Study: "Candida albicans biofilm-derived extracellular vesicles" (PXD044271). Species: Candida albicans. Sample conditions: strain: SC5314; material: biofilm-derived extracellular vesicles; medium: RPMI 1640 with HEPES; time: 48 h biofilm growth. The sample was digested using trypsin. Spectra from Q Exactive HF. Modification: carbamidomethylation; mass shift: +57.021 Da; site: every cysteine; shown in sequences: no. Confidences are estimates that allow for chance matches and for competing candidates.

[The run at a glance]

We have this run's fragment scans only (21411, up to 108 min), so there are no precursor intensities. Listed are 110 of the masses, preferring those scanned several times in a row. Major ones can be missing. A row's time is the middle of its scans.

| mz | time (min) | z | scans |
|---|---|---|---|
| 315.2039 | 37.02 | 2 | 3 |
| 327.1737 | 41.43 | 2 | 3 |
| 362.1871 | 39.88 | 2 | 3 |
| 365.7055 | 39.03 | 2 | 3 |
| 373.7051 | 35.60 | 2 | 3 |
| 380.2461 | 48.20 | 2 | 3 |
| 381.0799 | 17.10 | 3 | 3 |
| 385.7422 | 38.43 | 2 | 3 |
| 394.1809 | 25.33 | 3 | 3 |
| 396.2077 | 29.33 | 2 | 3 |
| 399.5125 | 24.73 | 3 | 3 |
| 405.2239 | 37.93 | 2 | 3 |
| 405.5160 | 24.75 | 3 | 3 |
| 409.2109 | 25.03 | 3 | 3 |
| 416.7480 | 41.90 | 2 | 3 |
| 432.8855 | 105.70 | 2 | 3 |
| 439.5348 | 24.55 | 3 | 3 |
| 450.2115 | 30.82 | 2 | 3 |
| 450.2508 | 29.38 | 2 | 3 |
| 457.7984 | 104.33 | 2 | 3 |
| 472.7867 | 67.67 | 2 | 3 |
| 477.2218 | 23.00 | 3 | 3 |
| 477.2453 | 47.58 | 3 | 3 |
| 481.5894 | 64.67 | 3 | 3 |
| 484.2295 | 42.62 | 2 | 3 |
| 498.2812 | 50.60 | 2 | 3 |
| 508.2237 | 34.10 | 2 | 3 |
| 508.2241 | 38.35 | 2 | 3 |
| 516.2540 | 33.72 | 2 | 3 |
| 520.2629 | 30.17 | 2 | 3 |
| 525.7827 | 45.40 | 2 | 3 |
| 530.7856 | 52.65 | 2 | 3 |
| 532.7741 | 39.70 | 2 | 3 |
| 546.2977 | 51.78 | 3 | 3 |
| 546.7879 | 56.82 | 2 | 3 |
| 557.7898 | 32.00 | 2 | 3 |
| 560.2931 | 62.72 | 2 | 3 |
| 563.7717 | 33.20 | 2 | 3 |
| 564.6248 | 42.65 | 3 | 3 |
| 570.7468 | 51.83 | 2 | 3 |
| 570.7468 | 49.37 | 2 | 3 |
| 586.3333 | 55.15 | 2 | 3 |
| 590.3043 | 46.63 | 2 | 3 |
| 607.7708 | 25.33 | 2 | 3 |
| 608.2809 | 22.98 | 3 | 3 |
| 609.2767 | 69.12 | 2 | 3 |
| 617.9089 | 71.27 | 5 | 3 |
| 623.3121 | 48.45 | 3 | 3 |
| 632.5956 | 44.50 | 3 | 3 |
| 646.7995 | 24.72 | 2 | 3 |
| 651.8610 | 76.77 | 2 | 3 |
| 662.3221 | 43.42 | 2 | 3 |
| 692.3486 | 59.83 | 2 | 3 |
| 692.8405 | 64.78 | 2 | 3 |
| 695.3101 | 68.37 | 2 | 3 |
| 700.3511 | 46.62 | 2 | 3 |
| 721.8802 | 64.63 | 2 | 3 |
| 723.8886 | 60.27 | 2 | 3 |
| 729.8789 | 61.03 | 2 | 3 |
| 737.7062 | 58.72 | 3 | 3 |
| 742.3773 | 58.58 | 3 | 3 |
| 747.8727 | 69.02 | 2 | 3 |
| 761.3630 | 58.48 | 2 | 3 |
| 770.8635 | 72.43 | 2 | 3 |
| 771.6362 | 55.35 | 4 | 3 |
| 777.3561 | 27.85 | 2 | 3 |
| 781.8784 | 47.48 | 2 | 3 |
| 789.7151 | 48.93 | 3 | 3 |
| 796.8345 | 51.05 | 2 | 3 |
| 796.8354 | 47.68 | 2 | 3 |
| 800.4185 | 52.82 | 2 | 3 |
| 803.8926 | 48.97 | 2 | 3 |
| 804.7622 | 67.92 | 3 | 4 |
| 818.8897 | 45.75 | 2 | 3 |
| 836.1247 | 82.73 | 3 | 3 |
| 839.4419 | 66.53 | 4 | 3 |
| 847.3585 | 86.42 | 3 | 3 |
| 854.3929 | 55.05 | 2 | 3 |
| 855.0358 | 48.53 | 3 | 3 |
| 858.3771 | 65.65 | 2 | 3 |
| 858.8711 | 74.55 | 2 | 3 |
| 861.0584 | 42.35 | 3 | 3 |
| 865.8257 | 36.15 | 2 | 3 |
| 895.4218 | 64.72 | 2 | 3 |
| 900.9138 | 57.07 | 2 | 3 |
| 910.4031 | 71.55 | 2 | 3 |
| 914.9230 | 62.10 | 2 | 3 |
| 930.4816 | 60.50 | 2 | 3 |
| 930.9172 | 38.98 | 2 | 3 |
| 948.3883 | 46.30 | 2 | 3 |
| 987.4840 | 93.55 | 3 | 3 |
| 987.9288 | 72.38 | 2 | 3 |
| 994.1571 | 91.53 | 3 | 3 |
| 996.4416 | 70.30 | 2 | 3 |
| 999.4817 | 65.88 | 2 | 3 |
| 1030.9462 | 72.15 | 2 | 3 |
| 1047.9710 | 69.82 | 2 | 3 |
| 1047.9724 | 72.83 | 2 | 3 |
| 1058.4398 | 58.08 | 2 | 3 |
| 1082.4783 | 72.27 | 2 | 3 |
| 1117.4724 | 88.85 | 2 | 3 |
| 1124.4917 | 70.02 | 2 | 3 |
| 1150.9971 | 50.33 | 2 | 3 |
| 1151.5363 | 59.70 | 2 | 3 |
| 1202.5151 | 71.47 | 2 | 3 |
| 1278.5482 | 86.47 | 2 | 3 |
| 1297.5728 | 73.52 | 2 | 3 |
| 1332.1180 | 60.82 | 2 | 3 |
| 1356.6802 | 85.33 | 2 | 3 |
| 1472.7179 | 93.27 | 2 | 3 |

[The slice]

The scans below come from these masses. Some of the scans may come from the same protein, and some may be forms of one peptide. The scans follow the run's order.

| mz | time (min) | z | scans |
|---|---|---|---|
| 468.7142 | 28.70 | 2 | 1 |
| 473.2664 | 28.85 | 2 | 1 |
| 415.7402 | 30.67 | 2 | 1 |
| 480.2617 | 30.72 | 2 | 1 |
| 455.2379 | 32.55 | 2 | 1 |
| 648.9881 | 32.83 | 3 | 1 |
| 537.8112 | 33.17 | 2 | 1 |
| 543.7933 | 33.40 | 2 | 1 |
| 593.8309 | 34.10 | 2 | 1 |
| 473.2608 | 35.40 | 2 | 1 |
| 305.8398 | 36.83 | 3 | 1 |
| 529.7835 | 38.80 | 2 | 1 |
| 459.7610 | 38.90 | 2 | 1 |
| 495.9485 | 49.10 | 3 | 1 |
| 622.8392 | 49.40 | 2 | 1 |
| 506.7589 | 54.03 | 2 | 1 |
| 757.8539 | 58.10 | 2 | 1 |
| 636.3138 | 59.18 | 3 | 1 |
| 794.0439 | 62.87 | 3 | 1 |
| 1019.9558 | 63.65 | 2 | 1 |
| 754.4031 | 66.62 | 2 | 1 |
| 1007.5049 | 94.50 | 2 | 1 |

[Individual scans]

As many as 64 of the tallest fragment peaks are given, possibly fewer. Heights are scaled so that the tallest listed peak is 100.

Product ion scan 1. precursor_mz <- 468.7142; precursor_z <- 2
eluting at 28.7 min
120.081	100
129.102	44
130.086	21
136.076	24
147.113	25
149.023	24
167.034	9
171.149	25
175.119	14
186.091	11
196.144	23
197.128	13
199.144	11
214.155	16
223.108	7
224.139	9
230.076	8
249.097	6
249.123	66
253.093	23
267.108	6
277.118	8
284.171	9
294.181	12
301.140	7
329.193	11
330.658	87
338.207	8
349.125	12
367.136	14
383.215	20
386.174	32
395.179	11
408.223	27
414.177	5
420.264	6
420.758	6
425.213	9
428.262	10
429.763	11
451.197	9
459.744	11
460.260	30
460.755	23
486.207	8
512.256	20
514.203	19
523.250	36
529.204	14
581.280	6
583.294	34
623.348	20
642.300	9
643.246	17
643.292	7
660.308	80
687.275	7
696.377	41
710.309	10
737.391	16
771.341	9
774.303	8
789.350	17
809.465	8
Proposed sequence: FEHDNFK
Probability: 0.99
Fragment annotation:
immonium F	120.081
y1-H2O	129.102
y1-NH3	130.086
y1	147.113
int DN	230.076
int EH-H2O	249.097
a2	249.123
int HD	253.093
int EH	267.108
b2	277.118
y2	294.181
y5++	330.658
int HDN	367.136
y6-H2O++	386.174
y6++	395.179
y3	408.223
b3	414.177
int HDNF	514.203
y4	523.250
b4	529.204
y5-H2O	642.300
b5	643.246
y5	660.308
y6-H2O	771.341
y6	789.350

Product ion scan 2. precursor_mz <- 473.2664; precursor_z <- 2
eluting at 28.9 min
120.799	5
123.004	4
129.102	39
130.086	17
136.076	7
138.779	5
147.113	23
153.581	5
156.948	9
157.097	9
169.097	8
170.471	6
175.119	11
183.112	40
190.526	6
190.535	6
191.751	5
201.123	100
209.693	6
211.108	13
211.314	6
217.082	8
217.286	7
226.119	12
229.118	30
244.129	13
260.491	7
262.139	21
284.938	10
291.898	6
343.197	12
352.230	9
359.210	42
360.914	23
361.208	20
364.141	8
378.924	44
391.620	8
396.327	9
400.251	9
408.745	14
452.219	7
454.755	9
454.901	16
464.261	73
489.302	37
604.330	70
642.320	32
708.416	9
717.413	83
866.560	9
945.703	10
Proposed sequence: EVIDKVDK
Probability: 0.99
Fragment annotation:
y1-H2O	129.102
y1-NH3	130.086
y1	147.113
a2	201.123
b2-H2O	211.108
b2	229.118
y2-H2O	244.129
y2	262.139
y3-H2O	343.197
y6++	359.210
y3	361.208
y7++	408.745
p-H2O++	464.261
y4	489.302
y5	604.330
y6	717.413

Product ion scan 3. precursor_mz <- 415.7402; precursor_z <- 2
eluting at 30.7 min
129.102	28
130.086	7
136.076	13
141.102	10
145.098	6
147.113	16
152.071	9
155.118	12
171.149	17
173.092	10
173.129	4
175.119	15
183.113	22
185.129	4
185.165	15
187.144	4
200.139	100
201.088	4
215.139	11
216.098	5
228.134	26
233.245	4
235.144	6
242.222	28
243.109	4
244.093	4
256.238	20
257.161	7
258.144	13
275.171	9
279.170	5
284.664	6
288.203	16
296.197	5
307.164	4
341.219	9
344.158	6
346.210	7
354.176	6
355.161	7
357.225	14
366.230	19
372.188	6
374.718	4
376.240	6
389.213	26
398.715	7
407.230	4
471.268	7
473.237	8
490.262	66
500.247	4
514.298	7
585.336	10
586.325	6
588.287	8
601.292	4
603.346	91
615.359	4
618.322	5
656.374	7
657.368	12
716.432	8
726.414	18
Proposed sequence: NLITNQK
Probability: 0.95
Fragment annotation:
y1-H2O	129.102
y1-NH3	130.086
y1	147.113
int IT-CO	187.144
a2	200.139
int IT	215.139
int TN	216.098
b2	228.134
int NQ	243.109
y2-H2O	257.161
y2-NH3	258.144
y2	275.171
b3	341.219
int TNQ	344.158
y3-NH3	372.188
y3	389.213
p-NH3++	407.230
y4-NH3	473.237
y4	490.262
y5-H2O	585.336
y5-NH3	586.325
y5	603.346
y6	716.432

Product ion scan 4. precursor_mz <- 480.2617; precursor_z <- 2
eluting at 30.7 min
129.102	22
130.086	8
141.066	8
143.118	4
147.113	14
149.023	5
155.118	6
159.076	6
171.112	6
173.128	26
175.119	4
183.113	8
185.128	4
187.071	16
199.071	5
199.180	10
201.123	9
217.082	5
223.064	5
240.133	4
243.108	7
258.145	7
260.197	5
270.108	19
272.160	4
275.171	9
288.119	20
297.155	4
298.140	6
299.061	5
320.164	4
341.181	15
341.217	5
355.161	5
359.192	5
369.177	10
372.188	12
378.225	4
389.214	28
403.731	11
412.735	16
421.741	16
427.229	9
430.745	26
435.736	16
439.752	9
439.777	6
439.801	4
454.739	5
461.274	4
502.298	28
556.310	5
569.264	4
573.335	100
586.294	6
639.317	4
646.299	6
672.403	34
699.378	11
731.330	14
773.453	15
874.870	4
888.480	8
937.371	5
Proposed sequence: ADTVAINQK
Probability: 0.99
Fragment annotation:
y1-H2O	129.102
y1-NH3	130.086
int VA-CO	143.118
y1	147.113
a2	159.076
int VA	171.112
int TV-CO	173.128
int TV-H2O	183.113
int AI	185.128
b2	187.071
int DT-H2O	199.071
int TV	201.123
int DT	217.082
int NQ	243.108
y2-NH3	258.145
b3-H2O	270.108
int TVA	272.160
y2	275.171
b3	288.119
b4-H2O	369.177
y3-NH3	372.188
y7-H2O++	378.225
y3	389.214
int AINQ	427.229
y8-H2O++	435.736
y4	502.298
y5-NH3	556.310
y5	573.335
y6	672.403
y7	773.453
y8	888.480

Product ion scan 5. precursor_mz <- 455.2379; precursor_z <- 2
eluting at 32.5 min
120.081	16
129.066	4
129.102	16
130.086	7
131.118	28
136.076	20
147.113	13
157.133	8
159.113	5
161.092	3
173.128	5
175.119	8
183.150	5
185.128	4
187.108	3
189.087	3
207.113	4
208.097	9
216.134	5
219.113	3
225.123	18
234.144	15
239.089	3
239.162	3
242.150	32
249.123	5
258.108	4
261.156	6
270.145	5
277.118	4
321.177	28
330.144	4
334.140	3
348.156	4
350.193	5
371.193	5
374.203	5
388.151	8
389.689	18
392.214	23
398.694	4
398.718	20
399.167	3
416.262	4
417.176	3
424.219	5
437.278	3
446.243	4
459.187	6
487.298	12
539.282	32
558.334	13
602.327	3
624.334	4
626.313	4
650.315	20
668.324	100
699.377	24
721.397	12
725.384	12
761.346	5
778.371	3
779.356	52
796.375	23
Proposed sequence: LQEFASSK
Probability: 0.99
Fragment annotation:
immonium F	120.081
y1-H2O	129.102
y1-NH3	130.086
y1	147.113
y2-H2O	216.134
int FA	219.113
b2-NH3	225.123
y2	234.144
b2	242.150
int EF-CO	249.123
int QE	258.108
y5++	270.145
int EF	277.118
y3	321.177
int EFA-H2O	330.144
int EFA	348.156
b3	371.193
y4-H2O	374.203
y7-H2O++	389.689
y4	392.214
y7++	398.694
y5	539.282
y6-H2O	650.315
y6	668.324
y7-H2O	778.371
y7-NH3	779.356
y7	796.375

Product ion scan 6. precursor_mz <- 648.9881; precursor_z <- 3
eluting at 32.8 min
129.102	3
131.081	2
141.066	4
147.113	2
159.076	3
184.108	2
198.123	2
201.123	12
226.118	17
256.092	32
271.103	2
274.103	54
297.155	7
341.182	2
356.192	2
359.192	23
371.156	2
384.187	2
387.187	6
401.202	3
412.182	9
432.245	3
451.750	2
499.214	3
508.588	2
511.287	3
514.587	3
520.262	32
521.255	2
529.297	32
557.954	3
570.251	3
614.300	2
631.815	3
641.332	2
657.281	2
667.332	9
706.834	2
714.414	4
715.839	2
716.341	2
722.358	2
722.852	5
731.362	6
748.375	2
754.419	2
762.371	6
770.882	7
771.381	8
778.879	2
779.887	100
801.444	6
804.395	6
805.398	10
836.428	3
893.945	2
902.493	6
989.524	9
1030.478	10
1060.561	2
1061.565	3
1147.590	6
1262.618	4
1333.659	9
Proposed sequence: ASDIPQADSASTSGKPPSTK
Probability: 0.99
Fragment annotation:
y1-H2O	129.102
a2	131.081
b2-H2O	141.066
y1	147.113
b2	159.076
int PQ-CO	198.123
int PQ	226.118
b3-H2O	256.092
b3	274.103
int PQA	297.155
a4	359.192
b4	387.187
int PQAD	412.182
y4	432.245
y9++	451.750
int PQADS	499.214
y5-H2O	511.287
y5	529.297
y17+++	557.954
int PQADSA	570.251
y13++	631.815
y14++	667.332
y7	714.414
y15-H2O++	722.358
y15-NH3++	722.852
y15++	731.362
y16-H2O++	770.882
y16-NH3++	771.381
y16++	779.887
y8	801.444
y17++	836.428
y18++	893.945
y9	902.493
y10	989.524
y11	1060.561
y11 13C	1061.565
y12	1147.590
y13	1262.618
y14	1333.659

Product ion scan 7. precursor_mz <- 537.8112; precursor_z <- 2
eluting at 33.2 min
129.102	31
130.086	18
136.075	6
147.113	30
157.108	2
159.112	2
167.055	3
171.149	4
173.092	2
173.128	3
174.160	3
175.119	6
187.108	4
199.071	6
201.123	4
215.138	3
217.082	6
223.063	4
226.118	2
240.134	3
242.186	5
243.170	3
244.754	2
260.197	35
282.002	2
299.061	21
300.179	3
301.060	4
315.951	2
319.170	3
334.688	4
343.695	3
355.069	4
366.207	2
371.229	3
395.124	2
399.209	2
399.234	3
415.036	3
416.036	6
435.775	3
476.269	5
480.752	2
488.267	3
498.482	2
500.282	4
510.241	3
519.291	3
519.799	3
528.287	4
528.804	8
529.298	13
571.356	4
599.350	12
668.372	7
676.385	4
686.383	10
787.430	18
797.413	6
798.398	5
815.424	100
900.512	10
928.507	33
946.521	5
Proposed sequence: RIETVSELK
Probability: 0.99
Fragment annotation:
y1-H2O	129.102
y1-NH3	130.086
y1	147.113
int VS-CO	159.112
int TV-CO	173.128
int VS	187.108
int SE-H2O	199.071
int TV	201.123
int SE	217.082
y2-H2O	242.186
y2-NH3	243.170
y2	260.197
b5++	300.179
b6-H2O++	334.688
b6++	343.695
y3-H2O	371.229
b7-H2O++	399.209
b3	399.234
y4	476.269
b4	500.282
p-H2O++	528.804
p-NH3++	529.298
a5	571.356
b5	599.350
b6-H2O	668.372
y6	676.385
b6	686.383
a7	787.430
b7-H2O	797.413
b7-NH3	798.398
b7	815.424
a8	900.512
b8	928.507

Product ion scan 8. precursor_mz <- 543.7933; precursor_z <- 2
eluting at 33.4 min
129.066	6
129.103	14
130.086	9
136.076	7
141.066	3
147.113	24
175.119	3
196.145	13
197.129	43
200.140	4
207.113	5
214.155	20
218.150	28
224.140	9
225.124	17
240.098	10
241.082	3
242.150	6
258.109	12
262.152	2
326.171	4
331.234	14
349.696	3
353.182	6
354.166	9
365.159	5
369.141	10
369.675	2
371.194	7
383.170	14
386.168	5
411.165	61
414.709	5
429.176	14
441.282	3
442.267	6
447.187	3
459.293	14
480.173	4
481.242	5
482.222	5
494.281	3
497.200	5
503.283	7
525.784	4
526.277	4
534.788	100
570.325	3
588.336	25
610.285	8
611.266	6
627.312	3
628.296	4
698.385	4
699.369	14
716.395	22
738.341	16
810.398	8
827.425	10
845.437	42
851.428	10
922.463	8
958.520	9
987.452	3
Proposed sequence: QLEQEQLAK
Probability: 0.99
Fragment annotation:
y1-H2O	129.103
y1-NH3	130.086
y1	147.113
y2-H2O	200.140
a2	214.155
y2	218.150
b2-H2O	224.140
b2-NH3	225.124
int EQ-H2O	240.098
b2	242.150
int EQ	258.109
y3	331.234
y6-H2O++	349.696
b3-H2O	353.182
b3-NH3	354.166
b3	371.194
int QEQ	386.168
y7-NH3++	414.709
y4-H2O	441.282
y4-NH3	442.267
y4	459.293
b4-H2O	481.242
b4-NH3	482.222
p-H2O++	534.788
y5-H2O	570.325
y5	588.336
b5-H2O	610.285
b5-NH3	611.266
b5	628.296
y6-H2O	698.385
y6-NH3	699.369
y6	716.395
b6-H2O	738.341
y7-H2O	827.425
y7	845.437
b7-H2O	851.428
b8-H2O	922.463
y8	958.520

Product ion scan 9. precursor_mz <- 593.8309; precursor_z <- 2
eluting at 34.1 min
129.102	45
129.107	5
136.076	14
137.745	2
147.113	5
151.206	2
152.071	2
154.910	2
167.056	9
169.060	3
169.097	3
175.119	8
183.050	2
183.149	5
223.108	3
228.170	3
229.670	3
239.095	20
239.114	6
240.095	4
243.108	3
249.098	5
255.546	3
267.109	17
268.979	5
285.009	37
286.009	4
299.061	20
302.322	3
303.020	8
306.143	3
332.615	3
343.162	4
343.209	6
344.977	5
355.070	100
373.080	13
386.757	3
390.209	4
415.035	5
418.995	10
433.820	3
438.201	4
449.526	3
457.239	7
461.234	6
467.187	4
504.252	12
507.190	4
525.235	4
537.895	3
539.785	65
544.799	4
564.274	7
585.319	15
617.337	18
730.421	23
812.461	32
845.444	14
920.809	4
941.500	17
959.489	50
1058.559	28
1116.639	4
Proposed sequence: KVNDILNQSR
Probability: 0.99
Fragment annotation:
y1	175.119
b2	228.170
int NDI	343.162
y3	390.209
b4	457.239
y4	504.252
p-NH3++	585.319
y5	617.337
y6	730.421
y7	845.444
y8	959.489
y9	1058.559

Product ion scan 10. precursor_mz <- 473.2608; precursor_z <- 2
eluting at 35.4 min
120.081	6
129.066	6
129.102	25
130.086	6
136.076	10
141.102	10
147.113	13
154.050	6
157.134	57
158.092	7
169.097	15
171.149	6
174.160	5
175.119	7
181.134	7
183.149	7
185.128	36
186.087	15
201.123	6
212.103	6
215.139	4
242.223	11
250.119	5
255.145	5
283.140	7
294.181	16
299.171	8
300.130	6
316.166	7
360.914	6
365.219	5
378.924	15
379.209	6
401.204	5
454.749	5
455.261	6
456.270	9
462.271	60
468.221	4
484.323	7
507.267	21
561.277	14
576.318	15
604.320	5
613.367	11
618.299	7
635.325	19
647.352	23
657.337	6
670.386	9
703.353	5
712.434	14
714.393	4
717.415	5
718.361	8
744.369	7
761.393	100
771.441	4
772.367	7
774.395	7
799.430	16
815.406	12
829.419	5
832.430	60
Proposed sequence: LANANPAFK
Probability: 0.99
Fragment annotation:
immonium F	120.081
y1-H2O	129.102
y1-NH3	130.086
int PA-CO	141.102
y1	147.113
a2	157.134
int AN-CO	158.092
int PA	169.097
b2	185.128
int AN	186.087
int NP	212.103
int ANP	283.140
y2	294.181
b3	299.171
int NAN	300.130
int PAF	316.166
y3	365.219
y4	462.271
y5	576.318
y6	647.352
y7-NH3	744.369
y7	761.393
y8-NH3	815.406
y8	832.430

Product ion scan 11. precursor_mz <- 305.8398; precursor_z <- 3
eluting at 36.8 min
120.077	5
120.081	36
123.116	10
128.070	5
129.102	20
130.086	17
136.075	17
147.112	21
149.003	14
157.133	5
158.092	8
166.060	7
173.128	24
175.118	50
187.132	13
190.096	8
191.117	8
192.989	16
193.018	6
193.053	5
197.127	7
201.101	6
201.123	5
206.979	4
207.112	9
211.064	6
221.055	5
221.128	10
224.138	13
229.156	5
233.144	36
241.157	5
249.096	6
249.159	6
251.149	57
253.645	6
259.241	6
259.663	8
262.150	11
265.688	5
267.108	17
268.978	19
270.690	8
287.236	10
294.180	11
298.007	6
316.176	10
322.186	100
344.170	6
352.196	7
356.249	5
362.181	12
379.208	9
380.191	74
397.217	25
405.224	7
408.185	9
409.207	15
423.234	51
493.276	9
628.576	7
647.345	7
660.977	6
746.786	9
Proposed sequence: LHEITFR
Probability: 0.95
Fragment annotation:
immonium F	120.081
y1-NH3	158.092
y1	175.118
int HE-H2O	249.096
b2	251.149
int HE	267.108
y2	322.186
a3	352.196
b3-H2O	362.181
b3	380.191
y3-H2O	405.224
y3	423.234
b4	493.276
y5-H2O	647.345

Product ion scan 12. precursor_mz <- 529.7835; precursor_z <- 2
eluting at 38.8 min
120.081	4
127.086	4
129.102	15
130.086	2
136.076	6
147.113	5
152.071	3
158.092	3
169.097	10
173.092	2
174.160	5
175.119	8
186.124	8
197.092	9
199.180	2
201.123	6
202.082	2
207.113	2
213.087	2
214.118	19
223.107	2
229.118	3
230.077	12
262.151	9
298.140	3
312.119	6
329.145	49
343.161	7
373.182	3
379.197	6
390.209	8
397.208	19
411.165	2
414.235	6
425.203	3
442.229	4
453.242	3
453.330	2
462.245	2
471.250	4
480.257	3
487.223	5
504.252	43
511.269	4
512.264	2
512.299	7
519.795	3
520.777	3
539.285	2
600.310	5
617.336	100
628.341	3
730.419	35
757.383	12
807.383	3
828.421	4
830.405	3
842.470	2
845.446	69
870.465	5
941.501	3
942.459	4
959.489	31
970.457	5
Relative to scan 9, the neutral mass is about 128.09 Da lighter. The peaks in common include scan 9's y1, y3, y4, y5, y6, y7 and y8. Moved by the same mass: scan 9's b4 to 329.145 (b3 here).
Proposed sequence: VNDILNQSR
Probability: 0.99
Fragment annotation:
y1-NH3	158.092
y1	175.119
a2	186.124
b2-NH3	197.092
int DI-CO	201.123
int ND-CO	202.082
b2	214.118
int DI	229.118
int ND	230.077
y2	262.151
b3-NH3	312.119
b3	329.145
int NDI	343.161
y3-NH3	373.182
y3	390.209
a4	414.235
b4-NH3	425.203
b4	442.229
y4-NH3	487.223
y4	504.252
p-H2O++	520.777
y5-NH3	600.310
y5	617.336
y6	730.419
y7-NH3	828.421
y7	845.446
y8-NH3	942.459
y8	959.489

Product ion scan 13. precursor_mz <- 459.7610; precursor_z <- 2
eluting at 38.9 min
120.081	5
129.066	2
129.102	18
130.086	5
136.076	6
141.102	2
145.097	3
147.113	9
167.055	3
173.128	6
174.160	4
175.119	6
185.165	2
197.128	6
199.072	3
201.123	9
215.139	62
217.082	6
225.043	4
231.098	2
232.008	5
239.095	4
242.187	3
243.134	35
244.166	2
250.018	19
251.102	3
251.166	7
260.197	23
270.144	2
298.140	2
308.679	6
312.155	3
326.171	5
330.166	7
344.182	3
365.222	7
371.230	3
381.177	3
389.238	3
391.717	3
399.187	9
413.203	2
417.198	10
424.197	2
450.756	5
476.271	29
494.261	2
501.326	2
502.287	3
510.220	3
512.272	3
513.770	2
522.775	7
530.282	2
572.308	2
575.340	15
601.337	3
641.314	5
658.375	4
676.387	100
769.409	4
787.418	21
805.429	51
Relative to scan 7, the neutral mass is about 156.10 Da lighter. Recurring here: that scan's y1, y2, y4 and y6. Moved by the same mass: scan 7's b3 to 243.134 (b2 here), b4 to 344.182 (b3 here), b6 to 530.282 (b5 here).
Proposed sequence: IETVSELK
Probability: 0.99
Fragment annotation:
y1-H2O	129.102
y1-NH3	130.086
y1	147.113
int TV-CO	173.128
int SE-H2O	199.072
int TV	201.123
a2	215.139
int SE	217.082
int ET	231.098
y2-H2O	242.187
b2	243.134
y2	260.197
int ETV-H2O	312.155
b3-H2O	326.171
int ETV	330.166
b3	344.182
y3-H2O	371.230
y3	389.238
int ETVS	417.198
p-H2O++	450.756
y4	476.271
a5	502.287
b5-H2O	512.272
b5	530.282
y5	575.340
b6-H2O	641.314
y6-H2O	658.375
y6	676.387
y7-H2O	787.418
y7	805.429

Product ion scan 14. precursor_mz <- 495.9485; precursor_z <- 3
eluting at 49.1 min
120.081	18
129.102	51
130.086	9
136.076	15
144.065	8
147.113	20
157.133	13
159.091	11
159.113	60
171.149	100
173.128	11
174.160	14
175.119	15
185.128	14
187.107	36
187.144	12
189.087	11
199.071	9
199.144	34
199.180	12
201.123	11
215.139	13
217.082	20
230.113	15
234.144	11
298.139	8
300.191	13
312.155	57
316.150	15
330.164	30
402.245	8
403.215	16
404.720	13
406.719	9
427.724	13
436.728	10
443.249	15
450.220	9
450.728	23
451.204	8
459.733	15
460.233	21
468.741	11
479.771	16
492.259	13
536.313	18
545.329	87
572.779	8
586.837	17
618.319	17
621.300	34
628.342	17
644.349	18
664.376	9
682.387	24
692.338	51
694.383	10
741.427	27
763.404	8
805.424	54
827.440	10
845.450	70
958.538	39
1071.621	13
Proposed sequence: VVDTLIYHPTLSK
Probability: 0.99
Fragment annotation:
y1-H2O	129.102
y1-NH3	130.086
immonium Y	136.076
y1	147.113
a2	171.149
b2	199.144
y2	234.144
int VDT-H2O	298.139
int DTL-H2O	312.155
int VDT	316.150
int DTL	330.164
int DTLI	443.249
y8++	479.771
y9++	536.313
y5	545.329
y10++	586.837
y11++	644.349
y6-H2O	664.376
y6	682.387
y7-H2O	827.440
y7	845.450
y8	958.538
y9	1071.621

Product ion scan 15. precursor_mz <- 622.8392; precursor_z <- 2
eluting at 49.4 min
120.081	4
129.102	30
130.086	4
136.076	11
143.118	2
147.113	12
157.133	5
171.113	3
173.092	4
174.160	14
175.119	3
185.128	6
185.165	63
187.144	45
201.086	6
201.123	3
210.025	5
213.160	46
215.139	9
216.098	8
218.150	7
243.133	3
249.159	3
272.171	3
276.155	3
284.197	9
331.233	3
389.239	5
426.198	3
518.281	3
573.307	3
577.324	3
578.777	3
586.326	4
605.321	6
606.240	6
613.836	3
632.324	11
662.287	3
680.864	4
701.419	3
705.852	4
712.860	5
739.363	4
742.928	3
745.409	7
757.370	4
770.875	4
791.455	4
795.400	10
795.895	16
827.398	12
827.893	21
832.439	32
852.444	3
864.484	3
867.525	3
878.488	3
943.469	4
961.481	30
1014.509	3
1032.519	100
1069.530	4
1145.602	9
Proposed sequence: VLAESLNEIEK
Probability: 0.99
Fragment annotation:
y1-H2O	129.102
y1-NH3	130.086
y1	147.113
int LA-CO	157.133
int AE-CO	173.092
int LA	185.128
a2	185.165
int AE	201.086
int SL	201.123
b2	213.160
int EI-CO	215.139
int EI	243.133
y2	276.155
b3	284.197
y3	389.239
y4	518.281
y10++	573.307
p-H2O++	613.836
y5	632.324
y6	745.409
y7	832.439
y8-H2O	943.469
y8	961.481
y9-H2O	1014.509
y9	1032.519
y10	1145.602

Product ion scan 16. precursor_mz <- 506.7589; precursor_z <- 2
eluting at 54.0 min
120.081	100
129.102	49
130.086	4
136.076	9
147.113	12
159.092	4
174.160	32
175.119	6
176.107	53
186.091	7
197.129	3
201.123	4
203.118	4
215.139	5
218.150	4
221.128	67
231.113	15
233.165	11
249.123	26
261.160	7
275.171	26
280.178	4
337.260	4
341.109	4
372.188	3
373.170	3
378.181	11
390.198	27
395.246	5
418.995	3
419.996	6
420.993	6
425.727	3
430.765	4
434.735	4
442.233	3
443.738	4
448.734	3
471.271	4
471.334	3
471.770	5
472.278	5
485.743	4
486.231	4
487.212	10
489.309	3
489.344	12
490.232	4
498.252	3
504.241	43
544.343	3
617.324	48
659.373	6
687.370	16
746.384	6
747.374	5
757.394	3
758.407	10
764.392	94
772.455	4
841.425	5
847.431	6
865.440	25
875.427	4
Proposed sequence: FTFLNN[Deamidated]GAK
Probability: 0.99
Fragment annotation:
immonium F	120.081
y1-H2O	129.102
y1-NH3	130.086
y1	147.113
y2-NH3	201.123
y2	218.150
a2	221.128
b2-H2O	231.113
int FL-CO	233.165
b2	249.123
int FL	261.160
y3	275.171
y4-H2O	372.188
y4-NH3	373.170
b3-H2O	378.181
y4	390.198
y5-NH3	487.212
int FLNN[Deamidated]	490.232
y5	504.241
y6	617.324
y7	764.392
y8-H2O	847.431
y8	865.440

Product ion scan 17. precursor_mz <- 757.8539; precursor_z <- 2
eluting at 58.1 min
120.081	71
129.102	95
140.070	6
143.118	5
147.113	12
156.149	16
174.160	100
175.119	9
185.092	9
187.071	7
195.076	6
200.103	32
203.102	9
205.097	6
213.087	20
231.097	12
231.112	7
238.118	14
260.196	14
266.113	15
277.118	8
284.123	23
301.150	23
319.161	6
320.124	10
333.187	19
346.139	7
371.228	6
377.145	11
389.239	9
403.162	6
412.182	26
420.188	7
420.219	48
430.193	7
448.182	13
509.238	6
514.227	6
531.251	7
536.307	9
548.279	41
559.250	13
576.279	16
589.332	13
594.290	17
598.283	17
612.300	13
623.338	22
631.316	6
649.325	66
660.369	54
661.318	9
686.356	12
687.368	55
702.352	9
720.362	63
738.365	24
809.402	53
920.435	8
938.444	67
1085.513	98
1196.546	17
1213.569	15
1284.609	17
Proposed sequence: ETAQFEADSFELK
Probability: 0.99
Fragment annotation:
immonium F	120.081
y1-H2O	129.102
y1	147.113
int AD	187.071
int AQ	200.103
a2	203.102
b2-H2O	213.087
b2	231.097
y2	260.196
int FE	277.118
b3-H2O	284.123
int TAQ	301.150
y3-H2O	371.228
y3	389.239
b4-H2O	412.182
b4	430.193
y4	536.307
b5-H2O	559.250
y10-H2O++	598.283
y5	623.338
y6-H2O	720.362
y6	738.365
y7	809.402
y8-H2O	920.435
y8	938.444
y9	1085.513
y10-NH3	1196.546
y10	1213.569
y11	1284.609

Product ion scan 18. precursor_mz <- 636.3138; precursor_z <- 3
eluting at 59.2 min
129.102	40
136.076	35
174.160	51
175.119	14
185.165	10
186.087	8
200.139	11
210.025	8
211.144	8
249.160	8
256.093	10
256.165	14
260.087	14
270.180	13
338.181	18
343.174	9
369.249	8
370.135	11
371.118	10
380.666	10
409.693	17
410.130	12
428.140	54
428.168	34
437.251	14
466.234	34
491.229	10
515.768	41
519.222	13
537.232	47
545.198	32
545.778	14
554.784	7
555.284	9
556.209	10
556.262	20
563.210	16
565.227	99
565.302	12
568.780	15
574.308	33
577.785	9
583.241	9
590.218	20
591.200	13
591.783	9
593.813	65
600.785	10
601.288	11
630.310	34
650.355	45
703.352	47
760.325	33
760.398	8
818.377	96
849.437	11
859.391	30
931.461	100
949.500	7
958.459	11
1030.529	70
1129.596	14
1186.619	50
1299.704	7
Proposed sequence: QGSDGYIGVVLDEHVYR
Probability: 0.99
Fragment annotation:
immonium Y	136.076
y1	175.119
b2	186.087
b3-NH3	256.093
int GVV	256.165
int GSD	260.087
int IGV	270.180
y2	338.181
y5-H2O++	343.174
int IGVV	369.249
b4-H2O	370.135
b4-NH3	371.118
y6++	409.693
b5-NH3	428.140
y3	437.251
y7++	466.234
y8++	515.768
y9++	565.302
y4	574.308
b6-H2O	590.218
b6-NH3	591.200
y10++	593.813
p-H2O+++	630.310
y11++	650.355
y5	703.352
b8-H2O	760.325
y13++	760.398
y6	818.377
b9-H2O	859.391
y7	931.461
b10-H2O	958.459
y8	1030.529
y9	1129.596
y10	1186.619
y11	1299.704

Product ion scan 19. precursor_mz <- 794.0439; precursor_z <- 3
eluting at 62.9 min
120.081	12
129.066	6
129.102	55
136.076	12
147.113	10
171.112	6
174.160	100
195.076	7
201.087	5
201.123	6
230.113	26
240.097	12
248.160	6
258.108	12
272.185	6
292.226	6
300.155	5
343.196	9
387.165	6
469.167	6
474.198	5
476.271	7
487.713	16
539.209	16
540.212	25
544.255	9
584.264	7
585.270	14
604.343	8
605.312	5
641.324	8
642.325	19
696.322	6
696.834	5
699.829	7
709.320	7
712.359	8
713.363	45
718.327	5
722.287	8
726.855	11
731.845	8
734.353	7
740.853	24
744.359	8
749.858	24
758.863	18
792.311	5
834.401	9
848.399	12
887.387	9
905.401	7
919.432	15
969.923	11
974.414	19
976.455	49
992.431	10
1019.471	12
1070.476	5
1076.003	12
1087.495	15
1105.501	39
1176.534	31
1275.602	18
Proposed sequence: EQFSGENISIVAEGANEEDLTK
Probability: 0.99
Fragment annotation:
immonium F	120.081
y1-H2O	129.102
y1	147.113
a2	230.113
b2-H2O	240.097
y2	248.160
b2	258.108
int VAE	300.155
b3-H2O	387.165
b4-H2O	474.198
y4	476.271
y5	605.312
y6	734.353
b7	792.311
y7	848.399
b8-H2O	887.387
b8	905.401
y8	919.432
b9-H2O	974.414
y9	976.455
b9	992.431
b10-H2O	1087.495
b10	1105.501
y11	1176.534

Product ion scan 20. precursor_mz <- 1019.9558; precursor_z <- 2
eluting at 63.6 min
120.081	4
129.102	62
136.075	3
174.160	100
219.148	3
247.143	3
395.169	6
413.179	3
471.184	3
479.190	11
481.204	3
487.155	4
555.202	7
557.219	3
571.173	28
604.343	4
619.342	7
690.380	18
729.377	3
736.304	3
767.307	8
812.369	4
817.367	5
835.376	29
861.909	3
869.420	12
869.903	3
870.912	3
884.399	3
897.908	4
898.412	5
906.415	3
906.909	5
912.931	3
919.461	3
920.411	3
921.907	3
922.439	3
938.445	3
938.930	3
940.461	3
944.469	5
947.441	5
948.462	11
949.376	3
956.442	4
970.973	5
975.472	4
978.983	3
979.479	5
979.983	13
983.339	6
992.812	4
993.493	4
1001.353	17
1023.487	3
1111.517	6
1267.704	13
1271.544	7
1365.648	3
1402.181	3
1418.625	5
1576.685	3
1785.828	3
Proposed sequence: FVSESAFCYLPSSSSN[Deamidated]GAK
Probability: 0.40
Next best: other (prob. 0.60)
Fragment annotation:
immonium F	120.081
y1-H2O	129.102
immonium Y	136.075
a2	219.148
b2	247.143
y9-H2O	817.367
y9	835.376
y10	948.462
y11	1111.517
y12	1271.544
y13	1418.625
y15	1576.685

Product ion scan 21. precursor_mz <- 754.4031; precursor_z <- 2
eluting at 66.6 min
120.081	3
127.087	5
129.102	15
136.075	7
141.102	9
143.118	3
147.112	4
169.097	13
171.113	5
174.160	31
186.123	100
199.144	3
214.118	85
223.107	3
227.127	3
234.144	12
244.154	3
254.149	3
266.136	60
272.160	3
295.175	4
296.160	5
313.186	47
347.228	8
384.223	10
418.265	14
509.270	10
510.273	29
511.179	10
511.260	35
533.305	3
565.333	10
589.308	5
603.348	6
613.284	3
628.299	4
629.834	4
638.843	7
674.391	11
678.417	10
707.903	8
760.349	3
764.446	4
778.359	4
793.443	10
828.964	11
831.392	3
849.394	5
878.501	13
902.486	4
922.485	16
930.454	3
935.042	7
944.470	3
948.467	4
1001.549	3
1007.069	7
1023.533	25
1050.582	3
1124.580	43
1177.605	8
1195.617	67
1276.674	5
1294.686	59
Proposed sequence: NVVATTEDLFALSK
Probability: 0.99
Fragment annotation:
immonium F	120.081
y1-H2O	129.102
int VA-CO	143.118
y1	147.112
int VA	171.113
a2	186.123
int VV	199.144
b2	214.118
y2	234.144
int VAT-H2O	254.149
int VAT	272.160
b3-H2O	295.175
b3-NH3	296.160
b3	313.186
y3	347.228
b4	384.223
y4	418.265
y5	565.333
y11-H2O++	589.308
y12-H2O++	638.843
y6	678.417
y7	793.443
y8	922.485
y9	1023.533
y10	1124.580
y11-H2O	1177.605
y11	1195.617
y12-H2O	1276.674
y12	1294.686

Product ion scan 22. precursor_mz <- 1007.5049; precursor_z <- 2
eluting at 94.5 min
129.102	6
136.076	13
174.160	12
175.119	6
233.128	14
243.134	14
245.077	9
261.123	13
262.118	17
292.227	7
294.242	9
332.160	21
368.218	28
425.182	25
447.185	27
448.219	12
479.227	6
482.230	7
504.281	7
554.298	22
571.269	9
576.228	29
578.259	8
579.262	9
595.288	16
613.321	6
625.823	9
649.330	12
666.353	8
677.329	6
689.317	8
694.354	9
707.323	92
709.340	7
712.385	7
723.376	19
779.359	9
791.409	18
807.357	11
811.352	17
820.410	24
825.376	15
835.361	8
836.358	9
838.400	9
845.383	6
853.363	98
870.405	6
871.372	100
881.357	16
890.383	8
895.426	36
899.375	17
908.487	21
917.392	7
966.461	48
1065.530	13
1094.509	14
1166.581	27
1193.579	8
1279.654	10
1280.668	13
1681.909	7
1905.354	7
Proposed sequence: FNYVAVGDLDVLPYADEL as its M+1 isotope
Probability: 0.90
Fragment annotation:
immonium Y	136.076
y2-H2O	243.134
b2	262.118
int PYA	332.160
b3	425.182
int PYAD	447.185
int NYVA	448.219
int PYADE	576.228
b5-NH3	578.259
b5-NH3 13C	579.262
b5	595.288
b6-NH3	677.329
y6-H2O	689.317
b6	694.354
y6	707.323
y7	820.410
b10	1094.509
b11	1193.579

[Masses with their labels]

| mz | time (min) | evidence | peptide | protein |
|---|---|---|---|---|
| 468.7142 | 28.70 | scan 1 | FEHDNFK | 17-beta-hydroxysteroid dehydrogenase-like protein (A0A1D8PFV8) |
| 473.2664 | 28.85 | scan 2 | EVIDKVDK | ATP4 |
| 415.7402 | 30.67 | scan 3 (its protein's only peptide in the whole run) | NLITNQK | BMT6 (rests on one peptide) |
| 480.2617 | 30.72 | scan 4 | ADTVAINQK | PEX11 |
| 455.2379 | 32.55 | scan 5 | LQEFASSK | 17-beta-hydroxysteroid dehydrogenase-like protein (A0A1D8PFV8) |
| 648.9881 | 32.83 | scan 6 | ASDIPQADSASTSGKPPSTK | 17-beta-hydroxysteroid dehydrogenase-like protein (A0A1D8PFV8) |
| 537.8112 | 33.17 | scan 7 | RIETVSELK | ATP4 |
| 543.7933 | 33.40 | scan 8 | QLEQEQLAK | ATP4 |
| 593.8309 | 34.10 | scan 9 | KVNDILNQSR | ATP4 |
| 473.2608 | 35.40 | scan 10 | LANANPAFK | QCR2 |
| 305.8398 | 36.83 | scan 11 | LHEITFR | QCR2 |
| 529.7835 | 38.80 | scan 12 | VNDILNQSR | ATP4 |
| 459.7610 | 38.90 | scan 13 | IETVSELK | ATP4 |
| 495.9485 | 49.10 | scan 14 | VVDTLIYHPTLSK | PEX11 |
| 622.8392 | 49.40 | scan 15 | VLAESLNEIEK | ATP4 |
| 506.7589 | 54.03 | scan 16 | FTFLNN[Deamidated]GAK | QCR2 |
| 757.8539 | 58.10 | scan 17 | ETAQFEADSFELK | ATP4 |
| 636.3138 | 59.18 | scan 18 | QGSDGYIGVVLDEHVYR | 17-beta-hydroxysteroid dehydrogenase-like protein (A0A1D8PFV8) |
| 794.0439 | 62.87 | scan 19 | EQFSGENISIVAEGANEEDLTK | QCR2 |
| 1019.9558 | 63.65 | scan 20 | FVSESAFCYLPSSSSN[Deamidated]GAK (only a guess) | QCR2, if the peptide is right |
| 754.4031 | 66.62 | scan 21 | NVVATTEDLFALSK | ATP4 |
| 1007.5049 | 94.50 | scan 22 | FNYVAVGDLDVLPYADEL as its M+1 isotope | QCR2 |

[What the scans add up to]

- Scans 1, 5, 6 and 18: 4 peptides of 17-beta-hydroxysteroid dehydrogenase-like protein (CAALFM_C114060WA, A0A1D8PFV8). These scans cover residues 14-33, 272-288, 432-438 and 470-477 of its 502 residues.
- Scans 2, 7, 8, 9, 12, 13, 15, 17 and 21: 9 peptides of ATP synthase subunit 4 (ATP4, Q59ZE0). These scans cover residues 112-121, 131-166, 191-207 and 218-228 of its 233 residues.
- Scans 4 and 14: 2 peptides of Pex11p (PEX11, A0A1D8PQD7). These scans cover residues 2-14 and 186-194 of its 245 residues.
- Scans 10, 11, 16, 19 and 22: 5 peptides of Cytochrome b-c1 complex subunit 2, mitochondrial (QCR2, P83782). These scans cover residues 54-62, 133-141, 146-152, 178-199 and 357-374 of its 374 residues. Scan 20 may belong here too.